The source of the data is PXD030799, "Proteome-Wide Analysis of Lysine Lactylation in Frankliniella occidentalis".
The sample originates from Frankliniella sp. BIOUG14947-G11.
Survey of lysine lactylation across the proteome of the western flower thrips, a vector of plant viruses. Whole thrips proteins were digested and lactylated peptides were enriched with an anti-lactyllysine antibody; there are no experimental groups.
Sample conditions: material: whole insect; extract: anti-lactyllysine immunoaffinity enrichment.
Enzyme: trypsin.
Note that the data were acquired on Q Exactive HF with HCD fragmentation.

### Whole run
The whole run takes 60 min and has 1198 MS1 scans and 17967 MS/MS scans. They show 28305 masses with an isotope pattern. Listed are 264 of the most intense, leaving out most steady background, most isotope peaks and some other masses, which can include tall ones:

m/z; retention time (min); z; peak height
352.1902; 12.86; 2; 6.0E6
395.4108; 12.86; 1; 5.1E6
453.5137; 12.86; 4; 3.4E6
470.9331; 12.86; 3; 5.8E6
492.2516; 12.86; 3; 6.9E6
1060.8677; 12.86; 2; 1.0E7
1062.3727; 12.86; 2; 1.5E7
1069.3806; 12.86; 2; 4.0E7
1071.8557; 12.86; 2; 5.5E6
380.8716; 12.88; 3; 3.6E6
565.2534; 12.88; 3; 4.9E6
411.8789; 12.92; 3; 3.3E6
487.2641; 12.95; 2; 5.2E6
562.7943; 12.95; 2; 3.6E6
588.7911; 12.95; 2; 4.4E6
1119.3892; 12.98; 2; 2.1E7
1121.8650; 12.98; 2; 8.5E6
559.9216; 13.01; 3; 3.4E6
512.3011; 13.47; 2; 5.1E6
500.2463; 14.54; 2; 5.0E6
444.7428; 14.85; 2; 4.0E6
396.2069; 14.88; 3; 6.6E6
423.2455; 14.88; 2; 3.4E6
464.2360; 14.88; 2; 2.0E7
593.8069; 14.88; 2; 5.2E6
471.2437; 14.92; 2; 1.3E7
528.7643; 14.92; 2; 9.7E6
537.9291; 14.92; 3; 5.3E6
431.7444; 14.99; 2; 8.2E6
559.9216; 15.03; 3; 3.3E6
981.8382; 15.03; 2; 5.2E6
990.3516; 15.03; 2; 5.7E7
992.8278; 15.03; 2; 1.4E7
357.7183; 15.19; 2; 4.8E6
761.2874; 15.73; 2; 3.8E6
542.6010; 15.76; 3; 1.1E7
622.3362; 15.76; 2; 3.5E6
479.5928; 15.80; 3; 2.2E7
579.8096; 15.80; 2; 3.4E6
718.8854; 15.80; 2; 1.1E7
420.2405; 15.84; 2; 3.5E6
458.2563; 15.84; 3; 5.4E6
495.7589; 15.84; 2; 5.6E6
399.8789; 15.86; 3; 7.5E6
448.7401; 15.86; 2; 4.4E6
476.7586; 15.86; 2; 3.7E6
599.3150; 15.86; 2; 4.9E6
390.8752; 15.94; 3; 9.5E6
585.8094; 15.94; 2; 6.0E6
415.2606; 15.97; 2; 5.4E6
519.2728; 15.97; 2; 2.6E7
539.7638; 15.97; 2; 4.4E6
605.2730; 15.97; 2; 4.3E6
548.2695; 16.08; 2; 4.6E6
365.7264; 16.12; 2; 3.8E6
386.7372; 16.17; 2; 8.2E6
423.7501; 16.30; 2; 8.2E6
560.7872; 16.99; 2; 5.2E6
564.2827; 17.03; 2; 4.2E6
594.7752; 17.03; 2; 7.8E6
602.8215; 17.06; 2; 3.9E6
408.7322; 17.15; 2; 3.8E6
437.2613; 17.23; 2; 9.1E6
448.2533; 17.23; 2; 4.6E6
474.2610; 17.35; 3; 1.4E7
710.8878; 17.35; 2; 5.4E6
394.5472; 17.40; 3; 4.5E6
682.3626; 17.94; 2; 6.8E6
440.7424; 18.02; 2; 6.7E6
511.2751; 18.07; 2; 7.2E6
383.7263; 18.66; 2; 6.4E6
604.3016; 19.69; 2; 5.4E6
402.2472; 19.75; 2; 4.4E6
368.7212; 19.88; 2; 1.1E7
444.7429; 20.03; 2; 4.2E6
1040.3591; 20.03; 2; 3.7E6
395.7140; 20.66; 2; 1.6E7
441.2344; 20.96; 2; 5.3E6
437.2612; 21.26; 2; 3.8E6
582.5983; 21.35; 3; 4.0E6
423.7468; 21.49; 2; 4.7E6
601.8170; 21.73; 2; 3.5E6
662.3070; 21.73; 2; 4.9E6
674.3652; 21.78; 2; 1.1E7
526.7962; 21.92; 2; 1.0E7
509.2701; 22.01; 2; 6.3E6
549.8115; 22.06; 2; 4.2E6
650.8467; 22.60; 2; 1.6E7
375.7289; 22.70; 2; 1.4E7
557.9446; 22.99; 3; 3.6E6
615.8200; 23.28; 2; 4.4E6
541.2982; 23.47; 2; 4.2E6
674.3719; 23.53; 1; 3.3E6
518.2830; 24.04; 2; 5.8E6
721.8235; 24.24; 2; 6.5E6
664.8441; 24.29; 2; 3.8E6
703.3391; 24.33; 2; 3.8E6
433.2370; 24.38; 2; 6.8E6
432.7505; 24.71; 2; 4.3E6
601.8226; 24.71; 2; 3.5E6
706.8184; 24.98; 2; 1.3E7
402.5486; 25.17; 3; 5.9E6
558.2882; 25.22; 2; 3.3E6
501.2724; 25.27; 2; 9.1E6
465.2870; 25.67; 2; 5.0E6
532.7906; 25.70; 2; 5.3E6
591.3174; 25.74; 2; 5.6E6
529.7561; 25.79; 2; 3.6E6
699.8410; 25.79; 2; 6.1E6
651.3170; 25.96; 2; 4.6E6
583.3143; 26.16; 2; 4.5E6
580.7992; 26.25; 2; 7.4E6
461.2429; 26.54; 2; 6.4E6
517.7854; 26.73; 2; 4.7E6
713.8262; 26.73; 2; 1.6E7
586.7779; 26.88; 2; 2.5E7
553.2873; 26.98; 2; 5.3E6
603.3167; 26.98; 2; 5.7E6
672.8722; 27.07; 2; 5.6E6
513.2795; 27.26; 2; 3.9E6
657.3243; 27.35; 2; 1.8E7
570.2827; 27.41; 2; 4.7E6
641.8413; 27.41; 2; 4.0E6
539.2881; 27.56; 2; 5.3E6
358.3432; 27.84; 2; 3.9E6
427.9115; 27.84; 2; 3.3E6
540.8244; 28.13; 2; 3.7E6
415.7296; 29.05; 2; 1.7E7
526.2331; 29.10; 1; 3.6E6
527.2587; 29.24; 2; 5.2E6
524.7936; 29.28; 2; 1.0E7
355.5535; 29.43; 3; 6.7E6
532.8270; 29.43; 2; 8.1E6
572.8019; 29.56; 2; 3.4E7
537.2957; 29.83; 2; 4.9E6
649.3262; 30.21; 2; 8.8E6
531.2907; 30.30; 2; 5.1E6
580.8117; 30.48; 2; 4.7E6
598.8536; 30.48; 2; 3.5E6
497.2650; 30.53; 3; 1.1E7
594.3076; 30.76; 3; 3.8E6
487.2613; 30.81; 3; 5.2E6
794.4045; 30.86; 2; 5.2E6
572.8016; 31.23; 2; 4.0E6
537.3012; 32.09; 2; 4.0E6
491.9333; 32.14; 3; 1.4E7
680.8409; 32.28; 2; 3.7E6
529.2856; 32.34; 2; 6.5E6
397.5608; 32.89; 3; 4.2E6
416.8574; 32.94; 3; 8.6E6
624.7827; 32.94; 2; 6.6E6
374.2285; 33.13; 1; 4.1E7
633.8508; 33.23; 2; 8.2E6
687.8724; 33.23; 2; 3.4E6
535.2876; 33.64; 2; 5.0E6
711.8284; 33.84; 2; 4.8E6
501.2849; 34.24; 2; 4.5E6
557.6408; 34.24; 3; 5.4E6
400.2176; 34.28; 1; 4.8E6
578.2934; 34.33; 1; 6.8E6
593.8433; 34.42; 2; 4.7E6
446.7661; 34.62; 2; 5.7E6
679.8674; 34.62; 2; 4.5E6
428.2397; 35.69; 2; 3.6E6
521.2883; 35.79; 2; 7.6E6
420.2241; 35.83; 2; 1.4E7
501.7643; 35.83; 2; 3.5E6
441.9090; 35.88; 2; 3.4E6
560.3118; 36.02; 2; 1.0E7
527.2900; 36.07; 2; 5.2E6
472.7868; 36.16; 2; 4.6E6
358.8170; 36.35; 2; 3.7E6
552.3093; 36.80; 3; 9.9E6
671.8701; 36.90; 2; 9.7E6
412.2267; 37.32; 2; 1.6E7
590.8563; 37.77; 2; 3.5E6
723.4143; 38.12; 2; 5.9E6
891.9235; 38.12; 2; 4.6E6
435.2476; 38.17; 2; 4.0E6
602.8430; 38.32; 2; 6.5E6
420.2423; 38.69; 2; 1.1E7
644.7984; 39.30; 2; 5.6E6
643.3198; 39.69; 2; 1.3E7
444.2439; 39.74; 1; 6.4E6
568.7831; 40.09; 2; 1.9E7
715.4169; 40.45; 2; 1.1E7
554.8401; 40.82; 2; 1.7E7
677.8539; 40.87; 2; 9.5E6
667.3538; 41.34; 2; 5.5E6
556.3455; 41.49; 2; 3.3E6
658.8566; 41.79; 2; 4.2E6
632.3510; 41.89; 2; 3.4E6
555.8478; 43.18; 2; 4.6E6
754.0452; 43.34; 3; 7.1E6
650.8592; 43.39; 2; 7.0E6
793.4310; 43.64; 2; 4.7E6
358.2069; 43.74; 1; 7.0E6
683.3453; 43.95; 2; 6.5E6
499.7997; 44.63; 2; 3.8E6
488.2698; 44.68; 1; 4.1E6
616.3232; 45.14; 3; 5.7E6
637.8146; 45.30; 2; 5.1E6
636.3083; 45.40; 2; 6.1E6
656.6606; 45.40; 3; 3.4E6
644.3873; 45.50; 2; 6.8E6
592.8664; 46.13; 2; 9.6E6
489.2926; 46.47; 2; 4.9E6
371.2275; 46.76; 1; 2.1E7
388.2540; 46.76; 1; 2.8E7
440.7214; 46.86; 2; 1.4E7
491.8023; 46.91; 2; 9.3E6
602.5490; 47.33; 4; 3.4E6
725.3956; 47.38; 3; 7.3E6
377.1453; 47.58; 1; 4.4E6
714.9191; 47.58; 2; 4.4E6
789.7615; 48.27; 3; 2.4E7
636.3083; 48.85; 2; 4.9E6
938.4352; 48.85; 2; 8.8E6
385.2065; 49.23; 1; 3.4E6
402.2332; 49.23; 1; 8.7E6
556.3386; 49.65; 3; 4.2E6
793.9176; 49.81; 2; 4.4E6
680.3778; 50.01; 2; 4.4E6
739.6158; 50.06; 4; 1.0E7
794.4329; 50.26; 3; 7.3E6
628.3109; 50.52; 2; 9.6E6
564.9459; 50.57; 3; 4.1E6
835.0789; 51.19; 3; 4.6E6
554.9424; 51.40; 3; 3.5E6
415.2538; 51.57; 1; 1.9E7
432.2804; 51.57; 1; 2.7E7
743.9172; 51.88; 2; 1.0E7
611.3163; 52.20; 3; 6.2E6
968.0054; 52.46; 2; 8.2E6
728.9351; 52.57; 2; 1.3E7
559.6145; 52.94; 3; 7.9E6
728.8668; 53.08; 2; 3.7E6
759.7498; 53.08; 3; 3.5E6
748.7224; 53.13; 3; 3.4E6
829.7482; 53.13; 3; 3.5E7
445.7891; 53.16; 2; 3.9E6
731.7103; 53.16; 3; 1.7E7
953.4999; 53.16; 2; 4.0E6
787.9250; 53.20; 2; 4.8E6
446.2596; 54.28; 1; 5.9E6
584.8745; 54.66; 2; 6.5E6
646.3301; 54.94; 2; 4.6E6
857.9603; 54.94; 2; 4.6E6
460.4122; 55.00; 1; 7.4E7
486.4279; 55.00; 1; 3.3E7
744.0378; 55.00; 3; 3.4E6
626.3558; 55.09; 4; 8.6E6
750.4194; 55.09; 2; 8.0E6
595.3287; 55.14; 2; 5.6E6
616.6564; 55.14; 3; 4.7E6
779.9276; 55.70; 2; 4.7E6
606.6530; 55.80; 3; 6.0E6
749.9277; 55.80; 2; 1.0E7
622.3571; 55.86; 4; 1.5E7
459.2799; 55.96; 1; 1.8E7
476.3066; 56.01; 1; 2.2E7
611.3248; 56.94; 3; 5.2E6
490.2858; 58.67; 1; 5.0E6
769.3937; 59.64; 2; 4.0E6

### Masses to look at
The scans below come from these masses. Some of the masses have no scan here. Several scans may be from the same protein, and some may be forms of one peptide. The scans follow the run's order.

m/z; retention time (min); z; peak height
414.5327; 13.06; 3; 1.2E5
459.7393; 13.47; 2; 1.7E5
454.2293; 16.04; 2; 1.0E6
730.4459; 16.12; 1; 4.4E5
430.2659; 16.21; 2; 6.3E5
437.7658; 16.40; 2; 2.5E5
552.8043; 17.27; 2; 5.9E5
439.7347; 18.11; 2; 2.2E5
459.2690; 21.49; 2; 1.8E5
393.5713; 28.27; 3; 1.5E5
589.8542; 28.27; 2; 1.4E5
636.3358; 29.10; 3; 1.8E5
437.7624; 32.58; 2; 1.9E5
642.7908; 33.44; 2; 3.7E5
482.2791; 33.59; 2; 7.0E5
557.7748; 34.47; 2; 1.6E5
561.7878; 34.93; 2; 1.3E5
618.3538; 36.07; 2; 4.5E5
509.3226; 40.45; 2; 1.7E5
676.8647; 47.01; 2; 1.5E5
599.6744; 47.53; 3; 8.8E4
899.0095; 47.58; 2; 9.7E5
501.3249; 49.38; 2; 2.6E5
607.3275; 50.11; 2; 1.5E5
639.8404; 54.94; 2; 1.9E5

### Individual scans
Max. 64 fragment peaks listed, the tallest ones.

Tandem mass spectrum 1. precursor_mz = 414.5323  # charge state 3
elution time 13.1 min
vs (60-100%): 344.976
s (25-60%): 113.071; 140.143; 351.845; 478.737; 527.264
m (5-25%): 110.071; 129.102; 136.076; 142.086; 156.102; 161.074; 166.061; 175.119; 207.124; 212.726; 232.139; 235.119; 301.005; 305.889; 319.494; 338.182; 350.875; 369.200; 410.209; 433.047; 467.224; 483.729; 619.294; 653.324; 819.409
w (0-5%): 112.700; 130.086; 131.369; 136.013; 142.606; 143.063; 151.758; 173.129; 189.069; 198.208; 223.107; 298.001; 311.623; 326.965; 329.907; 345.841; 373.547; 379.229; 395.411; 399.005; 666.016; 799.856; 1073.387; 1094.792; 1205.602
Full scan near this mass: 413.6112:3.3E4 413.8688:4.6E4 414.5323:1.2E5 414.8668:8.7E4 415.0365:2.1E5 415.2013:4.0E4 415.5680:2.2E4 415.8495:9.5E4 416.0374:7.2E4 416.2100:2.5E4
Assignment: GMPHK(+72.02)SYHGR (high)
Source protein: Large ribosomal subunit protein eL21 (LOC113211747, A0A6J1T5T9, Frankliniella occidentalis)
Peak identities: 110.07 (imm. H), 136.08 (imm. Y), 161.07 (a2+), 175.12 (y1+), 189.07 (b2+), 232.14 (y2+), 319.49 (y7+++), 351.85 (y8+++), 369.20 (y3+), 410.21 (y6++), 478.74 (y7++), 527.26 (y8++), 619.29 (y5+), 819.41 (y6+)

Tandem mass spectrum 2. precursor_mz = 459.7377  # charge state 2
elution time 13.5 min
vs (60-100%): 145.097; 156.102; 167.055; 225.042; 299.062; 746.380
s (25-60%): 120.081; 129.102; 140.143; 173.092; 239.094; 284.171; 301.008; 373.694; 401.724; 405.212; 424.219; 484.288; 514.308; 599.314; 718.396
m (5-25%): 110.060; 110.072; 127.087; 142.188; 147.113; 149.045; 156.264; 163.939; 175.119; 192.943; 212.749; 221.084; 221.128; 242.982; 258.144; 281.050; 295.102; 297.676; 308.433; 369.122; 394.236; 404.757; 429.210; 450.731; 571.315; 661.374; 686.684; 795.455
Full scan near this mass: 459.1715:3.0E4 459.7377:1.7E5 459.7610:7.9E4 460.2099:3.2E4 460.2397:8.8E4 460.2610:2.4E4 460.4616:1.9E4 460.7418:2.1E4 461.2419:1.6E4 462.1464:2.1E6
Assignment: ATFDK(+72.02)HK (high)
Source protein: NADH dehydrogenase [ubiquinone] 1 beta subcomplex subunit 9 (LOC113213785, A0A6J1T6B0, Frankliniella occidentalis)
Peak identities: 110.07 (imm. H), 120.08 (imm. F), 129.10 (y1-H2O+), 145.10 (a2+), 147.11 (y1+), 173.09 (b2+), 284.17 (y2+), 373.69 (y5++), 424.22 (y6++), 450.73 (precursor-H2O++), 484.29 (y3+), 599.31 (y4+), 746.38 (y5+)

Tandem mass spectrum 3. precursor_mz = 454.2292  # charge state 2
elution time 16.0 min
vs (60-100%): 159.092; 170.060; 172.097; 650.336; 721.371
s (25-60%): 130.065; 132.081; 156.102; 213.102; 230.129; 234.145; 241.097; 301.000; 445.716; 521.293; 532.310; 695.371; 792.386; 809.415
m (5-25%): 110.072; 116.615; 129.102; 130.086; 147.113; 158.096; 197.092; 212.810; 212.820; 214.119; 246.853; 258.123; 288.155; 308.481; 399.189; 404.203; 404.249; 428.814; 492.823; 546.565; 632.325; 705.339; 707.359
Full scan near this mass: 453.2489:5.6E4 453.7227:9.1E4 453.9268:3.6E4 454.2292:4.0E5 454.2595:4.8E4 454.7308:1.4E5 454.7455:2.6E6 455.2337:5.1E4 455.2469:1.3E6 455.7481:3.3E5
Assignment: WAESK(+72.02)SK (high)
Source protein: glutathione transferase (LOC113203382, A0A6J1S3R3, Frankliniella occidentalis)
Peak identities: 129.10 (y1-H2O+), 130.09 (y1-NH3+), 147.11 (y1+), 159.09 (imm. W), 230.13 (a2+), 234.15 (y2+), 258.12 (b2+), 445.72 (precursor-NH3++), 521.29 (y4+), 632.33 (y5-H2O+), 650.34 (y5+), 721.37 (y6+)

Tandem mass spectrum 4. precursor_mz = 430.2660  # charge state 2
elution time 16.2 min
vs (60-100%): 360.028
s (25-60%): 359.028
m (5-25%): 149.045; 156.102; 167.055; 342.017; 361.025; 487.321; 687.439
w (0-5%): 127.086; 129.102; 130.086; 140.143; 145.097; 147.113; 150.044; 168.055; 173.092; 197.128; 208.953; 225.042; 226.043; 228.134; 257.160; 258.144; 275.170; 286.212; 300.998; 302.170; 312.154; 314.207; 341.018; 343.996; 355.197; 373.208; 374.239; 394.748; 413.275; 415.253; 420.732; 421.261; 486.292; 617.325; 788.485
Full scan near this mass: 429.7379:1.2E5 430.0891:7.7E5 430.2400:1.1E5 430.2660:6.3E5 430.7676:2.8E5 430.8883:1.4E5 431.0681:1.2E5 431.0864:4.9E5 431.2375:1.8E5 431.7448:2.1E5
Assignment: ATK(+72.02)LVQK (high)
Source protein: NADH dehydrogenase [ubiquinone] 1 beta subcomplex subunit 9 (LOC113213785, A0A6J1T6B0, Frankliniella occidentalis)
Peak identities: 129.10 (y1-H2O+), 130.09 (y1-NH3+), 145.10 (a2+), 147.11 (y1+), 173.09 (b2+), 257.16 (y2-H2O+), 258.14 (y2-NH3+), 275.17 (y2+), 355.20 (b3-H2O+), 373.21 (b3+), 374.24 (y3+), 394.75 (y6++), 421.26 (precursor-H2O++), 486.29 (b4+), 487.32 (y4+), 687.44 (y5+), 788.49 (y6+)

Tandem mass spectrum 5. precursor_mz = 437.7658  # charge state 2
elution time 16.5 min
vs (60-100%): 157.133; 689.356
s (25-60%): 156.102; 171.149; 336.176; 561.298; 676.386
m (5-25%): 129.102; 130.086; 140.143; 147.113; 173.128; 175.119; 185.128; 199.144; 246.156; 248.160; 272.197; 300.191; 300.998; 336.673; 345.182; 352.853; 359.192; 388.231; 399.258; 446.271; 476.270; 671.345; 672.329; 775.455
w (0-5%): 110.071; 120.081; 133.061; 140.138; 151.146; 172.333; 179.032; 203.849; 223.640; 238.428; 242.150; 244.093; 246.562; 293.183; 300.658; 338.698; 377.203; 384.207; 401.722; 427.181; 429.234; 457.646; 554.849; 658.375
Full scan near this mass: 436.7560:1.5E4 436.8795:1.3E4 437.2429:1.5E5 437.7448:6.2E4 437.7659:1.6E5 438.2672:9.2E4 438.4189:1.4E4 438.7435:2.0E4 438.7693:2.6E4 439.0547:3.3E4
Assignment: VVK(+72.02)VETK (high)
Source protein: phosphoglucomutase (alpha-D-glucose-1,6-bisphosphate-dependent) (LOC113216737, A0A6J1TGC4, Frankliniella occidentalis)
Peak identities: 129.10 (y1-H2O+), 130.09 (y1-NH3+), 147.11 (y1+), 171.15 (a2+), 199.14 (b2+), 248.16 (y2+), 338.70 (y5++), 359.19 (y3-H2O+), 377.20 (y3+), 388.23 (y6++), 399.26 (b3+), 429.23 (int(K(+72.02)VE)), 476.27 (y4+), 658.38 (y5-H2O+), 676.39 (y5+), 775.46 (y6+)

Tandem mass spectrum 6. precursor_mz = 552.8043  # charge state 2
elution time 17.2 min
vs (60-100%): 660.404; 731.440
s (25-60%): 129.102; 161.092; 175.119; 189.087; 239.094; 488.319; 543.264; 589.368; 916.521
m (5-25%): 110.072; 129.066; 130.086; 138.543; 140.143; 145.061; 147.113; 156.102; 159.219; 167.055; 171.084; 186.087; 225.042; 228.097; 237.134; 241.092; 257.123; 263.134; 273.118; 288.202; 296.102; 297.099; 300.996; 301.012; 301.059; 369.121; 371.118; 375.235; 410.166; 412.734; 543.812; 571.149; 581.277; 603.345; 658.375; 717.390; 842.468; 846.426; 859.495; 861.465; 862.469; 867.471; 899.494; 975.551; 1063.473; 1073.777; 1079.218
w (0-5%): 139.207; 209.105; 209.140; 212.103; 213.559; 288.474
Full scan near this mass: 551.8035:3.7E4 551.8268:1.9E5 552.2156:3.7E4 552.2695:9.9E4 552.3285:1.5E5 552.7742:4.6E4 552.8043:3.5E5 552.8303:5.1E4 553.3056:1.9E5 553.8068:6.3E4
Assignment: TSGQAATLK(+72.02)R (high)
Source protein: Large ribosomal subunit protein eL21 (LOC113211747, A0A6J1T5T9, Frankliniella occidentalis)
Peak identities: 145.06 (int(SG)), 161.09 (a2+), 175.12 (y1+), 186.09 (int(GQ)), 189.09 (b2+), 228.10 (b3-H2O+), 257.12 (int(GQA)), 273.12 (int(SGQ)), 375.24 (y2+), 488.32 (y3+), 589.37 (y4+), 660.40 (y5+), 731.44 (y6+), 842.47 (y7-NH3+), 859.50 (y7+), 899.49 (y8-NH3+), 916.52 (y8+)

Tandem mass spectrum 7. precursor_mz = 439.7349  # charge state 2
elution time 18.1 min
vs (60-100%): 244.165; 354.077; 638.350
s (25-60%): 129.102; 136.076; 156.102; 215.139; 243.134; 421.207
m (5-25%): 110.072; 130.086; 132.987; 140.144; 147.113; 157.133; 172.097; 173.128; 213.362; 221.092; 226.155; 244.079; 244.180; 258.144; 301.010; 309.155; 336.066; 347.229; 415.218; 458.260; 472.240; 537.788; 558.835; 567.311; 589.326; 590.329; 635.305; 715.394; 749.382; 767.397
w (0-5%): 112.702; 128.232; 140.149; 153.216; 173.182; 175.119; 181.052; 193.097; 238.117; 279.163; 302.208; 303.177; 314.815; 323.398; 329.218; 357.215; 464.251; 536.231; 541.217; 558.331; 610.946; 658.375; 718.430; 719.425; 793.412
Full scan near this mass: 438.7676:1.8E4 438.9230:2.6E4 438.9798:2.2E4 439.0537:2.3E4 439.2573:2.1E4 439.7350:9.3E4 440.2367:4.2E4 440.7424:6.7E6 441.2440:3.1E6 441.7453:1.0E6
Assignment: YGK(+72.02)VDPK (high)
Source protein: NADH dehydrogenase [ubiquinone] 1 beta subcomplex subunit 9 (LOC113213785, A0A6J1T6B0, Frankliniella occidentalis)
Peak identities: 129.10 (y1-H2O+), 130.09 (y1-NH3+), 136.08 (imm. Y), 147.11 (y1+), 193.10 (a2+), 221.09 (b2+), 226.16 (y2-H2O+), 244.17 (y2+), 357.22 (int(GK(+72.02)V)), 415.22 (int(K(+72.02)VD)), 421.21 (b3+), 458.26 (y4+), 472.24 (int(GK(+72.02)VD)), 635.31 (b5+), 658.38 (y5+), 715.39 (y6+)

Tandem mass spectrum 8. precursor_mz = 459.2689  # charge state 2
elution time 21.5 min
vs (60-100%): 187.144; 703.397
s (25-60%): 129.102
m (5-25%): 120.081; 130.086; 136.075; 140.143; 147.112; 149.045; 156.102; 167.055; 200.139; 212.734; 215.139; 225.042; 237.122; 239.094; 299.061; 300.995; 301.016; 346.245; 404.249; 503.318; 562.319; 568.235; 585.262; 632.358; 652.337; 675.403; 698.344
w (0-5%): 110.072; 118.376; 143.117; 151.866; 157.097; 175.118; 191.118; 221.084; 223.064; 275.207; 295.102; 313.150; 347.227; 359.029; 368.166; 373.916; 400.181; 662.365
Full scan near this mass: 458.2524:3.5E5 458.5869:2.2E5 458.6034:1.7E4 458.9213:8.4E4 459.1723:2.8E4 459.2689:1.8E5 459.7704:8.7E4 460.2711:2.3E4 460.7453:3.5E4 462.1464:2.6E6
Assignment: TIAEVGK(+72.02)K (high)
Source protein: Aldo-keto reductase family 1 member B1-like (LOC113214979, A0A6J1TAI7, Frankliniella occidentalis)
Peak identities: 129.10 (y1-H2O+), 130.09 (y1-NH3+), 147.11 (y1+), 157.10 (int(VG)), 187.14 (a2+), 215.14 (b2+), 347.23 (y2+), 404.25 (y3+), 503.32 (y4+), 632.36 (y5+), 703.40 (y6+)

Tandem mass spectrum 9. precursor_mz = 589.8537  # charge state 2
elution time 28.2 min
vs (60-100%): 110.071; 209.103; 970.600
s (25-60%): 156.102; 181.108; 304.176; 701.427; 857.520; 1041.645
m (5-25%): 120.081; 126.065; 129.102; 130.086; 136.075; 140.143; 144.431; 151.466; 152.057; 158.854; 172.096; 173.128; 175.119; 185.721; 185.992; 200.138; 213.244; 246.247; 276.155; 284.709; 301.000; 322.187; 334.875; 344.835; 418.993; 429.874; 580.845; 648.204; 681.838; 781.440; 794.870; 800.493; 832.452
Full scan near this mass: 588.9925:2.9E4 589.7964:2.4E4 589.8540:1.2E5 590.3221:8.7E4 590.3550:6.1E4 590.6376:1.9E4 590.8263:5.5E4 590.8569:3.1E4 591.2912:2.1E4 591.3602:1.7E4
Assignment: HALGVIVNK(+72.02)R (high)
Source protein: Large ribosomal subunit protein eL21 (LOC113211747, A0A6J1T5T9, Frankliniella occidentalis)
Peak identities: 110.07 (imm. H), 175.12 (y1+), 181.11 (a2+), 209.10 (b2+), 304.18 (b3-H2O+), 322.19 (b3+), 580.85 (precursor-H2O++), 701.43 (y5+), 800.49 (y6+), 857.52 (y7+), 970.60 (y8+), 1041.65 (y9+)

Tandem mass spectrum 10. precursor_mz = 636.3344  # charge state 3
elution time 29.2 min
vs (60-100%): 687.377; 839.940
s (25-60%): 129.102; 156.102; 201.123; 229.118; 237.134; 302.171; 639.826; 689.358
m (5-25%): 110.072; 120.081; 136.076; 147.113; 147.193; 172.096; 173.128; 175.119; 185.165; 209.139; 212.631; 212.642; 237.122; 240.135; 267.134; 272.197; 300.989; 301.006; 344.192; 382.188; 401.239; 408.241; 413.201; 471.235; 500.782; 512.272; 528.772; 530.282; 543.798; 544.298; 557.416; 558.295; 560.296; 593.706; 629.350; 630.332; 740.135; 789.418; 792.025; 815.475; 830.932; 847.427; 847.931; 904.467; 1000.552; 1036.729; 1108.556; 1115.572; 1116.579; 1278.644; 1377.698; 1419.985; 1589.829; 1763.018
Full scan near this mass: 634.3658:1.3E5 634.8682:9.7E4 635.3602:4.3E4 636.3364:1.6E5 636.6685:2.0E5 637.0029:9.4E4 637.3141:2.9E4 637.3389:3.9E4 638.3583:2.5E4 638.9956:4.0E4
Assignment: VETK(+72.02)VYDGQKPGTSGLR (high)
Source protein: phosphoglucomutase (alpha-D-glucose-1,6-bisphosphate-dependent) (LOC113216737, A0A6J1TGC4, Frankliniella occidentalis)
Peak identities: 136.08 (imm. Y), 175.12 (y1+), 201.12 (a2+), 229.12 (b2+), 302.17 (a3+), 344.19 (y7++), 401.24 (int(TK(+72.02)V)), 408.24 (y8++), 500.78 (y10++), 512.27 (b4-H2O+), 530.28 (b4+), 558.30 (y11++), 560.30 (y15+++), 629.35 (b5+), 630.33 (precursor-H2O+++), 639.83 (y12++), 687.38 (y7+), 689.36 (y13++), 789.42 (y14++), 815.48 (y8+), 830.93 (y15-H2O++), 839.94 (y15++), 904.47 (y16++), 1000.55 (y10+), 1115.57 (y11+), 1116.58 (y11+ M+1), 1278.64 (y12+)

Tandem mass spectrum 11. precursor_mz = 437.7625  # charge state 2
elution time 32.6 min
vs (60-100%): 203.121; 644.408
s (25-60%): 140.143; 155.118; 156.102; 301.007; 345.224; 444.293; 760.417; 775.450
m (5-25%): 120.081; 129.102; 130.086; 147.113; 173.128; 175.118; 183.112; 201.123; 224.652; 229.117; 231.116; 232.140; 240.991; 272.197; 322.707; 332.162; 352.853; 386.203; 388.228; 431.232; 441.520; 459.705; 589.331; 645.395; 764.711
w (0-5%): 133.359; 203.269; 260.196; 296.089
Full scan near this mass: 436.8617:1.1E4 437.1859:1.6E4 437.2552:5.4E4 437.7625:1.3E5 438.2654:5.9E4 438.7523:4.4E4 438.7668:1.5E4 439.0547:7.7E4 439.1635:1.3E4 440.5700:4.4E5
Assignment: VMK(+72.02)VLGR (high)
Source protein: Small ribosomal subunit protein eS28 (LOC113202780, A0A6J1S2B2, Frankliniella occidentalis)
Peak identities: 175.12 (y1+), 203.12 (a2+), 231.12 (b2+), 232.14 (y2+), 322.71 (y5++), 332.16 (int(MK(+72.02))), 345.22 (y3+), 388.23 (y6++), 431.23 (b3+), 444.29 (y4+), 644.41 (y5+), 775.45 (y6+)

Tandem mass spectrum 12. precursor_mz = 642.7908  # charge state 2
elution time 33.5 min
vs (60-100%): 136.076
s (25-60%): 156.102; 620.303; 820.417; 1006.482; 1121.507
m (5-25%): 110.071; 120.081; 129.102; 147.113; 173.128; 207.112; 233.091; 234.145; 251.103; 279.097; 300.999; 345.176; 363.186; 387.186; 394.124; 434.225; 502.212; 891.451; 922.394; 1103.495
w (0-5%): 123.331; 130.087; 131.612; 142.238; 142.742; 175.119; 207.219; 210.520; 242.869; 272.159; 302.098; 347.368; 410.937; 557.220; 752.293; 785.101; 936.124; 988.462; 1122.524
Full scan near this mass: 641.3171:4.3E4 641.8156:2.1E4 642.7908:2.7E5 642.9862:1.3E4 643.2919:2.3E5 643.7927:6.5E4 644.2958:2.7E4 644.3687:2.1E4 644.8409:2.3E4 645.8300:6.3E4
Assignment: YDDAK(+72.02)WAESK (high)
Source protein: glutathione transferase (LOC113203382, A0A6J1S3R3, Frankliniella occidentalis)
Peak identities: 129.10 (y1-H2O+), 130.09 (y1-NH3+), 136.08 (imm. Y), 147.11 (y1+), 234.15 (y2+), 251.10 (a2+), 272.16 (int(AK(+72.02))), 279.10 (b2+), 302.10 (int(DDA)), 345.18 (y3-H2O+), 363.19 (y3+), 387.19 (int(DAK(+72.02))), 394.12 (b3+), 434.23 (y4+), 502.21 (int(DDAK(+72.02))), 620.30 (y5+), 820.42 (y6+), 891.45 (y7+), 922.39 (b7+), 1006.48 (y8+), 1103.50 (y9-H2O+), 1121.51 (y9+)

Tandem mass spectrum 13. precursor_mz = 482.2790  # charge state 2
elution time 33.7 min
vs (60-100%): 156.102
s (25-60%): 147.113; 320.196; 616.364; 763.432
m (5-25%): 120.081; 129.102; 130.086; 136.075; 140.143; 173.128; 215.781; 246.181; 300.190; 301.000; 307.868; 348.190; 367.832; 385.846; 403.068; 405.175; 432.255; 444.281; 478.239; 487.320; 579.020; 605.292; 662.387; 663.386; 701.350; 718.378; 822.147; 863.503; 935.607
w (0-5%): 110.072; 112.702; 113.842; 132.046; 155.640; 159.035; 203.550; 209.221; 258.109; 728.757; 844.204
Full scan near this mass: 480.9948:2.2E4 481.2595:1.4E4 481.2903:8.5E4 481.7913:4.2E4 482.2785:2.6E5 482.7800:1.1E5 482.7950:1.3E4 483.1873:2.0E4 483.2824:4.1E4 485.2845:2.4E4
Assignment: K(+72.02)FEQIVK (high)
Source protein: glutathione transferase (LOC113203382, A0A6J1S3R3, Frankliniella occidentalis)
Peak identities: 120.08 (imm. F), 129.10 (y1-H2O+), 130.09 (y1-NH3+), 147.11 (y1+), 173.13 (a1+), 246.18 (y2+), 258.11 (int(EQ)), 320.20 (a2+), 348.19 (b2+), 405.18 (int(FEQ)), 487.32 (y4+), 605.29 (b4+), 616.36 (y5+), 701.35 (b5-NH3+), 718.38 (b5+), 763.43 (y6+)

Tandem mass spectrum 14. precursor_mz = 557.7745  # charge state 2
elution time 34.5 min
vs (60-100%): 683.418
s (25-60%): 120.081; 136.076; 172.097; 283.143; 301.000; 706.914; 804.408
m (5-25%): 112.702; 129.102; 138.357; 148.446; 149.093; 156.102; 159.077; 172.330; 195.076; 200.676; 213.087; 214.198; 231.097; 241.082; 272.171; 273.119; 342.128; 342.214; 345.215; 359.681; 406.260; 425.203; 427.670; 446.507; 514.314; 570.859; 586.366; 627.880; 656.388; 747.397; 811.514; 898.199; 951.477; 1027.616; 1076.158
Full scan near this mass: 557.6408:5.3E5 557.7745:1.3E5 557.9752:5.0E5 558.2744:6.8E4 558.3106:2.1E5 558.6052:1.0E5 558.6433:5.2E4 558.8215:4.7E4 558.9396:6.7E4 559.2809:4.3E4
Assignment: YFGK(+72.02)DAVDK (very low)
Source protein: phosphoglucomutase (alpha-D-glucose-1,6-bisphosphate-dependent) (LOC113216737, A0A6J1TGC4, Frankliniella occidentalis), if the peptide is right
Peak identities: 120.08 (imm. F), 129.10 (y1-H2O+), 136.08 (imm. Y), 283.14 (a2+), 747.40 (y6+), 804.41 (y7+), 951.48 (y8+)

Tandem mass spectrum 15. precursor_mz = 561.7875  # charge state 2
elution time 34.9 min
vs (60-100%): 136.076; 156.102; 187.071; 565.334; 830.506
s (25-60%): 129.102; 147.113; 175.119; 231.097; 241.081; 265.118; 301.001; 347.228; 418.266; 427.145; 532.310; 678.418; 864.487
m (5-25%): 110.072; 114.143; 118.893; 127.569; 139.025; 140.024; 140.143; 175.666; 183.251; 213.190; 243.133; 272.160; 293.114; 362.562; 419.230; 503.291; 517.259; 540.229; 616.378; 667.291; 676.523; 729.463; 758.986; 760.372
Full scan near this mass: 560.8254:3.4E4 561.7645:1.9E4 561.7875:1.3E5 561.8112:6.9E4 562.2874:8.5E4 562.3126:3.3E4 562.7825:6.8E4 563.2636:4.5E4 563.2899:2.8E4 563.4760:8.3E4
Assignment: EEGEIFAK(+72.02)K (moderate)
Source protein: Large ribosomal subunit protein eL6 (LOC113205726, A0A6J1S7R7, Frankliniella occidentalis), if the peptide is right
Peak identities: 129.10 (y1-H2O+), 147.11 (y1+), 231.10 (a2+), 241.08 (b2-H2O+), 347.23 (y2+), 418.27 (y3+), 419.23 (int(FAK(+72.02))), 427.15 (b4-H2O+), 532.31 (int(IFAK(+72.02))), 540.23 (b5-H2O+), 565.33 (y4+), 678.42 (y5+), 864.49 (y7+)

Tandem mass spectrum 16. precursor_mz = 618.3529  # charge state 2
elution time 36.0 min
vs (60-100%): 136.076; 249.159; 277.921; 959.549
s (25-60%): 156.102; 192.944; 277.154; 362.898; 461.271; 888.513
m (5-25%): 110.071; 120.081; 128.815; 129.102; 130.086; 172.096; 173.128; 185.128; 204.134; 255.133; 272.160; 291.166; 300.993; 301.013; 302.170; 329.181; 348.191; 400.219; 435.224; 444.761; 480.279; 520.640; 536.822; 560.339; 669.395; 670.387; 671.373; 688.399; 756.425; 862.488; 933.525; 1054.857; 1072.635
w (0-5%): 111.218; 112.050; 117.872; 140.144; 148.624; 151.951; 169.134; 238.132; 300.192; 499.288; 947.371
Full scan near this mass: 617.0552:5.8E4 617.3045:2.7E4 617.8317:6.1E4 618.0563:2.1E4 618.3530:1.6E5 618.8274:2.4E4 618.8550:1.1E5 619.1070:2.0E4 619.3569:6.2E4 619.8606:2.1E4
Assignment: YLAK(+72.02)QVGLSGK (high)
Source protein: glutathione transferase (LOC113203382, A0A6J1S3R3, Frankliniella occidentalis)
Peak identities: 129.10 (y1-H2O+), 130.09 (y1-NH3+), 136.08 (imm. Y), 185.13 (int(LA)), 204.13 (y2+), 249.16 (a2+), 272.16 (y6-NH3++), 277.15 (b2+), 291.17 (y3+), 329.18 (int(K(+72.02)Q)), 348.19 (b3+), 400.22 (int(AK(+72.02)Q)), 444.76 (y8++), 461.27 (y5+), 480.28 (y9++), 499.29 (int(AK(+72.02)QV)), 536.82 (y10++), 560.34 (y6+), 670.39 (y7-H2O+), 671.37 (y7-NH3+), 688.40 (y7+), 888.51 (y8+), 959.55 (y9+), 1072.64 (y10+)

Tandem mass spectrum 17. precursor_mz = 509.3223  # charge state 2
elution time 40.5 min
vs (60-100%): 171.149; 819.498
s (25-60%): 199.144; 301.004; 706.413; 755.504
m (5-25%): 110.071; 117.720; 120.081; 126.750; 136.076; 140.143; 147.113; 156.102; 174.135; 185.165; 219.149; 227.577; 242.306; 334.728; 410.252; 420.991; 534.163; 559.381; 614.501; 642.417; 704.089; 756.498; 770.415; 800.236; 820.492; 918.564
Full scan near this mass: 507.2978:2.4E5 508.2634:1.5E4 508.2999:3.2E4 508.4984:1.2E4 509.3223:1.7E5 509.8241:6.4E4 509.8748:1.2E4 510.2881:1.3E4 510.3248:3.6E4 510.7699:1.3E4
Assignment: VVLM(+15.99)K(+72.02)VLK (high)
Source protein: Large ribosomal subunit protein eL6 (LOC113205726, A0A6J1S7R7, Frankliniella occidentalis)
Peak identities: 147.11 (y1+), 171.15 (a2+), 199.14 (b2+), 410.25 (y6++), 559.38 (y4+), 642.42 (y5-CH4SO+), 706.41 (y5+), 755.50 (y6-CH4SO+), 819.50 (y6+), 918.56 (y7+)

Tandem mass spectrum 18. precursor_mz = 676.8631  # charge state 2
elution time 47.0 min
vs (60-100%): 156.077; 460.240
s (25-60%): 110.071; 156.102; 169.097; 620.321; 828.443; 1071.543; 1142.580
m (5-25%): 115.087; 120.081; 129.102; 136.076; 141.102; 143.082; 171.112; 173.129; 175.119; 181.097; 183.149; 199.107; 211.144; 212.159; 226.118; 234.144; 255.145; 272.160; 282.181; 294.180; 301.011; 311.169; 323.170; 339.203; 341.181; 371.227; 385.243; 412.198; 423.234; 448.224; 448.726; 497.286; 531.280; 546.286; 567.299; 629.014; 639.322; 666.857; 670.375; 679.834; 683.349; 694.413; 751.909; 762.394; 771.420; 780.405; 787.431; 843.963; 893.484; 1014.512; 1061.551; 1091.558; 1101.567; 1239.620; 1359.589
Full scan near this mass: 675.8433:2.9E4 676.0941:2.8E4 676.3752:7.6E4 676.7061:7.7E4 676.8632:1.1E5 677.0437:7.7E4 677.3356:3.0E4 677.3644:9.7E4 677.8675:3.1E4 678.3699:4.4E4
Assignment: LPAGWGTPIPESK (very high)
Source protein: a variant or close relative of Vitellogenin-A1 (KUF71_022043, A0AAE1H0W0, Frankliniella fusca)
Peak identities: 129.10 (y1-H2O+), 183.15 (a2+), 211.14 (b2+), 226.12 (int(PAG)), 234.14 (y2+), 282.18 (b3+), 339.20 (b4+), 412.20 (int(PAGW)), 460.24 (y4+), 620.32 (y12++), 670.38 (y6+), 683.35 (b7+), 762.39 (b8-H2O+), 771.42 (y7+), 780.41 (b8+), 828.44 (y8+), 893.48 (b9+), 1014.51 (y9+), 1071.54 (y10+), 1101.57 (b11-H2O+), 1142.58 (y11+), 1239.62 (y12+)

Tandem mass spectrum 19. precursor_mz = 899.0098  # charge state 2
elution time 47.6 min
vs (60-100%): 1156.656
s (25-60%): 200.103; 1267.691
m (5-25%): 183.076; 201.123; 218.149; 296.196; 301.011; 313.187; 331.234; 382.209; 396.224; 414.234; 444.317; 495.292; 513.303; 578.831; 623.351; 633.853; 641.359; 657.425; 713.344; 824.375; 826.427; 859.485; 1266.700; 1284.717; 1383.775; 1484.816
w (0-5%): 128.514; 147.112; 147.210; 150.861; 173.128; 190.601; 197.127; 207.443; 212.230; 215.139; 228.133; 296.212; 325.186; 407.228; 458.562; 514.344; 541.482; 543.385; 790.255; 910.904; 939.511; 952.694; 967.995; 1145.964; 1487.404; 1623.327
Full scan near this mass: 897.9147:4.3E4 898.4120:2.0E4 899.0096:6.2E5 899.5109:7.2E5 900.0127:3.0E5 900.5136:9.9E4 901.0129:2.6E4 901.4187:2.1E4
Assignment: AQLTVQPK(+72.02)SDNVLIAK (high)
Source protein: Vitellogenin-like (LOC127752334, A0A9C6XW84, Frankliniella occidentalis)
Peak identities: 147.11 (y1+), 183.08 (b2-NH3+), 197.13 (int(LT-H2O)), 200.10 (b2+), 201.12 (y2-NH3+), 215.14 (int(LT)), 218.15 (y2+), 228.13 (int(VQ)), 313.19 (b3+), 325.19 (int(VQP)), 331.23 (y3+), 396.22 (b4-H2O+), 414.23 (b4+), 444.32 (y4+), 495.29 (b5-H2O+), 513.30 (b5+), 543.39 (y5+), 578.83 (y10++), 623.35 (b6-H2O+), 633.85 (y11-H2O++), 641.36 (b6+), 657.43 (y6+), 713.34 (int(PK(+72.02)SDNV)), 859.49 (y8+), 1156.66 (y10+), 1266.70 (y11-H2O+), 1267.69 (y11-NH3+), 1284.72 (y11+), 1383.78 (y12+), 1484.82 (y13+)

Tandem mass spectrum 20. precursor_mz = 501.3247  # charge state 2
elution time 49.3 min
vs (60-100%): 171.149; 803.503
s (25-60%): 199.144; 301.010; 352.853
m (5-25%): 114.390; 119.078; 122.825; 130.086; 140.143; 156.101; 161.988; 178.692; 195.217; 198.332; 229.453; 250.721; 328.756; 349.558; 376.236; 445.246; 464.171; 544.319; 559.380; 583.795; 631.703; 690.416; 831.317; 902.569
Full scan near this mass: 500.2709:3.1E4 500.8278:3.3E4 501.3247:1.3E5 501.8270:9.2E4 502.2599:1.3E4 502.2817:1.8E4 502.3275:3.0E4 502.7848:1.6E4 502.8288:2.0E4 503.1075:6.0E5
Relative to scan 17, the neutral mass is about 16.00 Da lighter. Recurring here: that scan's b2+ and y4+. Shifted by that mass: scan 17's y5+ to 690.42, y6+ to 803.50, y7+ to 902.57.
Assignment: VVLMK(+72.02)VLK (low) / VVLMKVLK(+72.02) (very low)
The peaks do not settle the modification site.
Source protein: Large ribosomal subunit protein eL6 (LOC113205726, A0A6J1S7R7, Frankliniella occidentalis), if the peptide is right
Peak identities for the first candidate: 130.09 (y1-NH3+), 171.15 (a2+), 199.14 (b2+), 445.25 (int(LMK(+72.02))), 559.38 (y4+), 690.42 (y5+), 803.50 (y6+), 902.57 (y7+)

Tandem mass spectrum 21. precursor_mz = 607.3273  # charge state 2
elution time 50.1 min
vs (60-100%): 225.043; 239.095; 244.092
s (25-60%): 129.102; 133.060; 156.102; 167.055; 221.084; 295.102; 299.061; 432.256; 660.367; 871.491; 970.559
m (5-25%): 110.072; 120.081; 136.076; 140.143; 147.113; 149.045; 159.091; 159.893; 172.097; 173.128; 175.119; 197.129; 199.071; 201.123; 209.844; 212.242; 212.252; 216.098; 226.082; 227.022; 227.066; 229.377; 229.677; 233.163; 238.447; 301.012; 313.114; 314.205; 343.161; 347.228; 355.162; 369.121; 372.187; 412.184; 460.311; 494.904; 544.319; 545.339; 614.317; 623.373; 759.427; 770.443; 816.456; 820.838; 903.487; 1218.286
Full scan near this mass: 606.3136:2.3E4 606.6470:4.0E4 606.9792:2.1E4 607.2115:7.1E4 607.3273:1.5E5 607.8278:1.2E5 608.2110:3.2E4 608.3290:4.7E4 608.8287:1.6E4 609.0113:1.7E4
Assignment: DQVTFYLK(+72.02)K (high)
Source protein: glutathione transferase (LOC113203382, A0A6J1S3R3, Frankliniella occidentalis)
Peak identities: 120.08 (imm. F), 129.10 (y1-H2O+), 136.08 (imm. Y), 147.11 (y1+), 216.10 (a2+), 226.08 (b2-H2O+), 227.07 (b2-NH3+), 244.09 (b2+), 343.16 (b3+), 347.23 (y2+), 412.18 (int(TFY)), 460.31 (y3+), 623.37 (y4+), 770.44 (y5+), 871.49 (y6+), 970.56 (y7+)

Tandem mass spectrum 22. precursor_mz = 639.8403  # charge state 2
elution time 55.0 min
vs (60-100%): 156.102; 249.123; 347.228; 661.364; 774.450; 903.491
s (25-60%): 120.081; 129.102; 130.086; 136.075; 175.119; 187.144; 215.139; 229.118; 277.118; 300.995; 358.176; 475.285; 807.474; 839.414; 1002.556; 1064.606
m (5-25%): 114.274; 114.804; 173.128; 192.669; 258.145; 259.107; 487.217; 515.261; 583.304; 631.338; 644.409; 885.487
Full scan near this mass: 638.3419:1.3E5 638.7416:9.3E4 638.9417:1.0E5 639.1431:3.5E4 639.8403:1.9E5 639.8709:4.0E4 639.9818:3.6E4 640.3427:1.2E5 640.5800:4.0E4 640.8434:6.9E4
Assignment: EFVELWQK(+72.02)K (high)
Source protein: NADH dehydrogenase [ubiquinone] 1 beta subcomplex subunit 9 (LOC113213785, A0A6J1T6B0, Frankliniella occidentalis)
Peak identities: 120.08 (imm. F), 129.10 (y1-H2O+), 130.09 (y1-NH3+), 229.12 (int(VE)), 249.12 (a2+), 259.11 (b2-H2O+), 277.12 (b2+), 347.23 (y2+), 358.18 (b3-H2O+), 475.29 (y3+), 487.22 (b4-H2O+), 515.26 (int(WQK(+72.02))), 661.36 (y4+), 774.45 (y5+), 885.49 (y6-H2O+), 903.49 (y6+), 1002.56 (y7+)

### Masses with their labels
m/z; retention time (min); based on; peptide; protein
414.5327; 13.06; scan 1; GMPHK(+72.02)SYHGR; Large ribosomal subunit protein eL21 (A0A6J1T5T9)
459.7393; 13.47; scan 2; ATFDK(+72.02)HK; NADH dehydrogenase [ubiquinone] 1 beta subcomplex subunit 9 (A0A6J1T6B0)
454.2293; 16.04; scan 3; WAESK(+72.02)SK; glutathione transferase (A0A6J1S3R3)
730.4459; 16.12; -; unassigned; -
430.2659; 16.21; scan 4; ATK(+72.02)LVQK; NADH dehydrogenase [ubiquinone] 1 beta subcomplex subunit 9 (A0A6J1T6B0)
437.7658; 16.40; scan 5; VVK(+72.02)VETK; phosphoglucomutase (alpha-D-glucose-1,6-bisphosphate-dependent) (A0A6J1TGC4)
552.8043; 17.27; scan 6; TSGQAATLK(+72.02)R; Large ribosomal subunit protein eL21 (A0A6J1T5T9)
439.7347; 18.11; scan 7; YGK(+72.02)VDPK; NADH dehydrogenase [ubiquinone] 1 beta subcomplex subunit 9 (A0A6J1T6B0)
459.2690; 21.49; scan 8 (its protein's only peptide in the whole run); TIAEVGK(+72.02)K; Aldo-keto reductase family 1 member B1-like (A0A6J1TAI7) (rests on one peptide)
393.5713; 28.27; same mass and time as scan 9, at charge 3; HALGVIVNK(+72.02)R; Large ribosomal subunit protein eL21 (A0A6J1T5T9)
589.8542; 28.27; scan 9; HALGVIVNK(+72.02)R; Large ribosomal subunit protein eL21 (A0A6J1T5T9)
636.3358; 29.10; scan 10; VETK(+72.02)VYDGQKPGTSGLR; phosphoglucomutase (alpha-D-glucose-1,6-bisphosphate-dependent) (A0A6J1TGC4)
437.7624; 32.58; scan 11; VMK(+72.02)VLGR; Small ribosomal subunit protein eS28 (A0A6J1S2B2)
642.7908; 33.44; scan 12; YDDAK(+72.02)WAESK; glutathione transferase (A0A6J1S3R3)
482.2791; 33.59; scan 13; K(+72.02)FEQIVK; glutathione transferase (A0A6J1S3R3)
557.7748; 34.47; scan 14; YFGK(+72.02)DAVDK (only a guess); phosphoglucomutase (alpha-D-glucose-1,6-bisphosphate-dependent) (A0A6J1TGC4), if the peptide is right
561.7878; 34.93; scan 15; EEGEIFAK(+72.02)K (uncertain); Large ribosomal subunit protein eL6 (A0A6J1S7R7), if the peptide is right
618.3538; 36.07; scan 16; YLAK(+72.02)QVGLSGK; glutathione transferase (A0A6J1S3R3)
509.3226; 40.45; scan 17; VVLM(+15.99)K(+72.02)VLK; Large ribosomal subunit protein eL6 (A0A6J1S7R7)
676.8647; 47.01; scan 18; LPAGWGTPIPESK; a variant or close relative of Vitellogenin-A1 (A0AAE1H0W0)
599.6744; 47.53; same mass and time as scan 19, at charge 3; AQLTVQPK(+72.02)SDNVLIAK; Vitellogenin-like (A0A9C6XW84)
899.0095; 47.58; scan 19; AQLTVQPK(+72.02)SDNVLIAK; Vitellogenin-like (A0A9C6XW84)
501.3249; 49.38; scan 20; VVLMK(+72.02)VLK (uncertain); Large ribosomal subunit protein eL6 (A0A6J1S7R7), if the peptide is right
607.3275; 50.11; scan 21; DQVTFYLK(+72.02)K; glutathione transferase (A0A6J1S3R3)
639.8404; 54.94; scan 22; EFVELWQK(+72.02)K; NADH dehydrogenase [ubiquinone] 1 beta subcomplex subunit 9 (A0A6J1T6B0)

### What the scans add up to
- Scans 1, 6 and 9: 3 peptides of Large ribosomal subunit protein eL21 (LOC113211747, A0A6J1T5T9, Frankliniella occidentalis). These scans cover residues 51-60, 70-79 and 121-130 of its 158 residues.
- Scans 2, 4, 7 and 22: 4 peptides of NADH dehydrogenase [ubiquinone] 1 beta subcomplex subunit 9 (LOC113213785, A0A6J1T6B0, Frankliniella occidentalis). These scans cover residues 46-52, 60-66 and 126-141 of its 147 residues.
- Scans 3, 12, 13, 16 and 21: 5 peptides of glutathione transferase (LOC113203382, A0A6J1S3R3, Frankliniella occidentalis). These scans cover residues 35-46, 71-81 and 124-138 of its 203 residues.
- Scans 5 and 10: 2 peptides of phosphoglucomutase (alpha-D-glucose-1,6-bisphosphate-dependent) (LOC113216737, A0A6J1TGC4, Frankliniella occidentalis). These scans cover residues 5-24 of its 557 residues. Scan 14 may belong here too.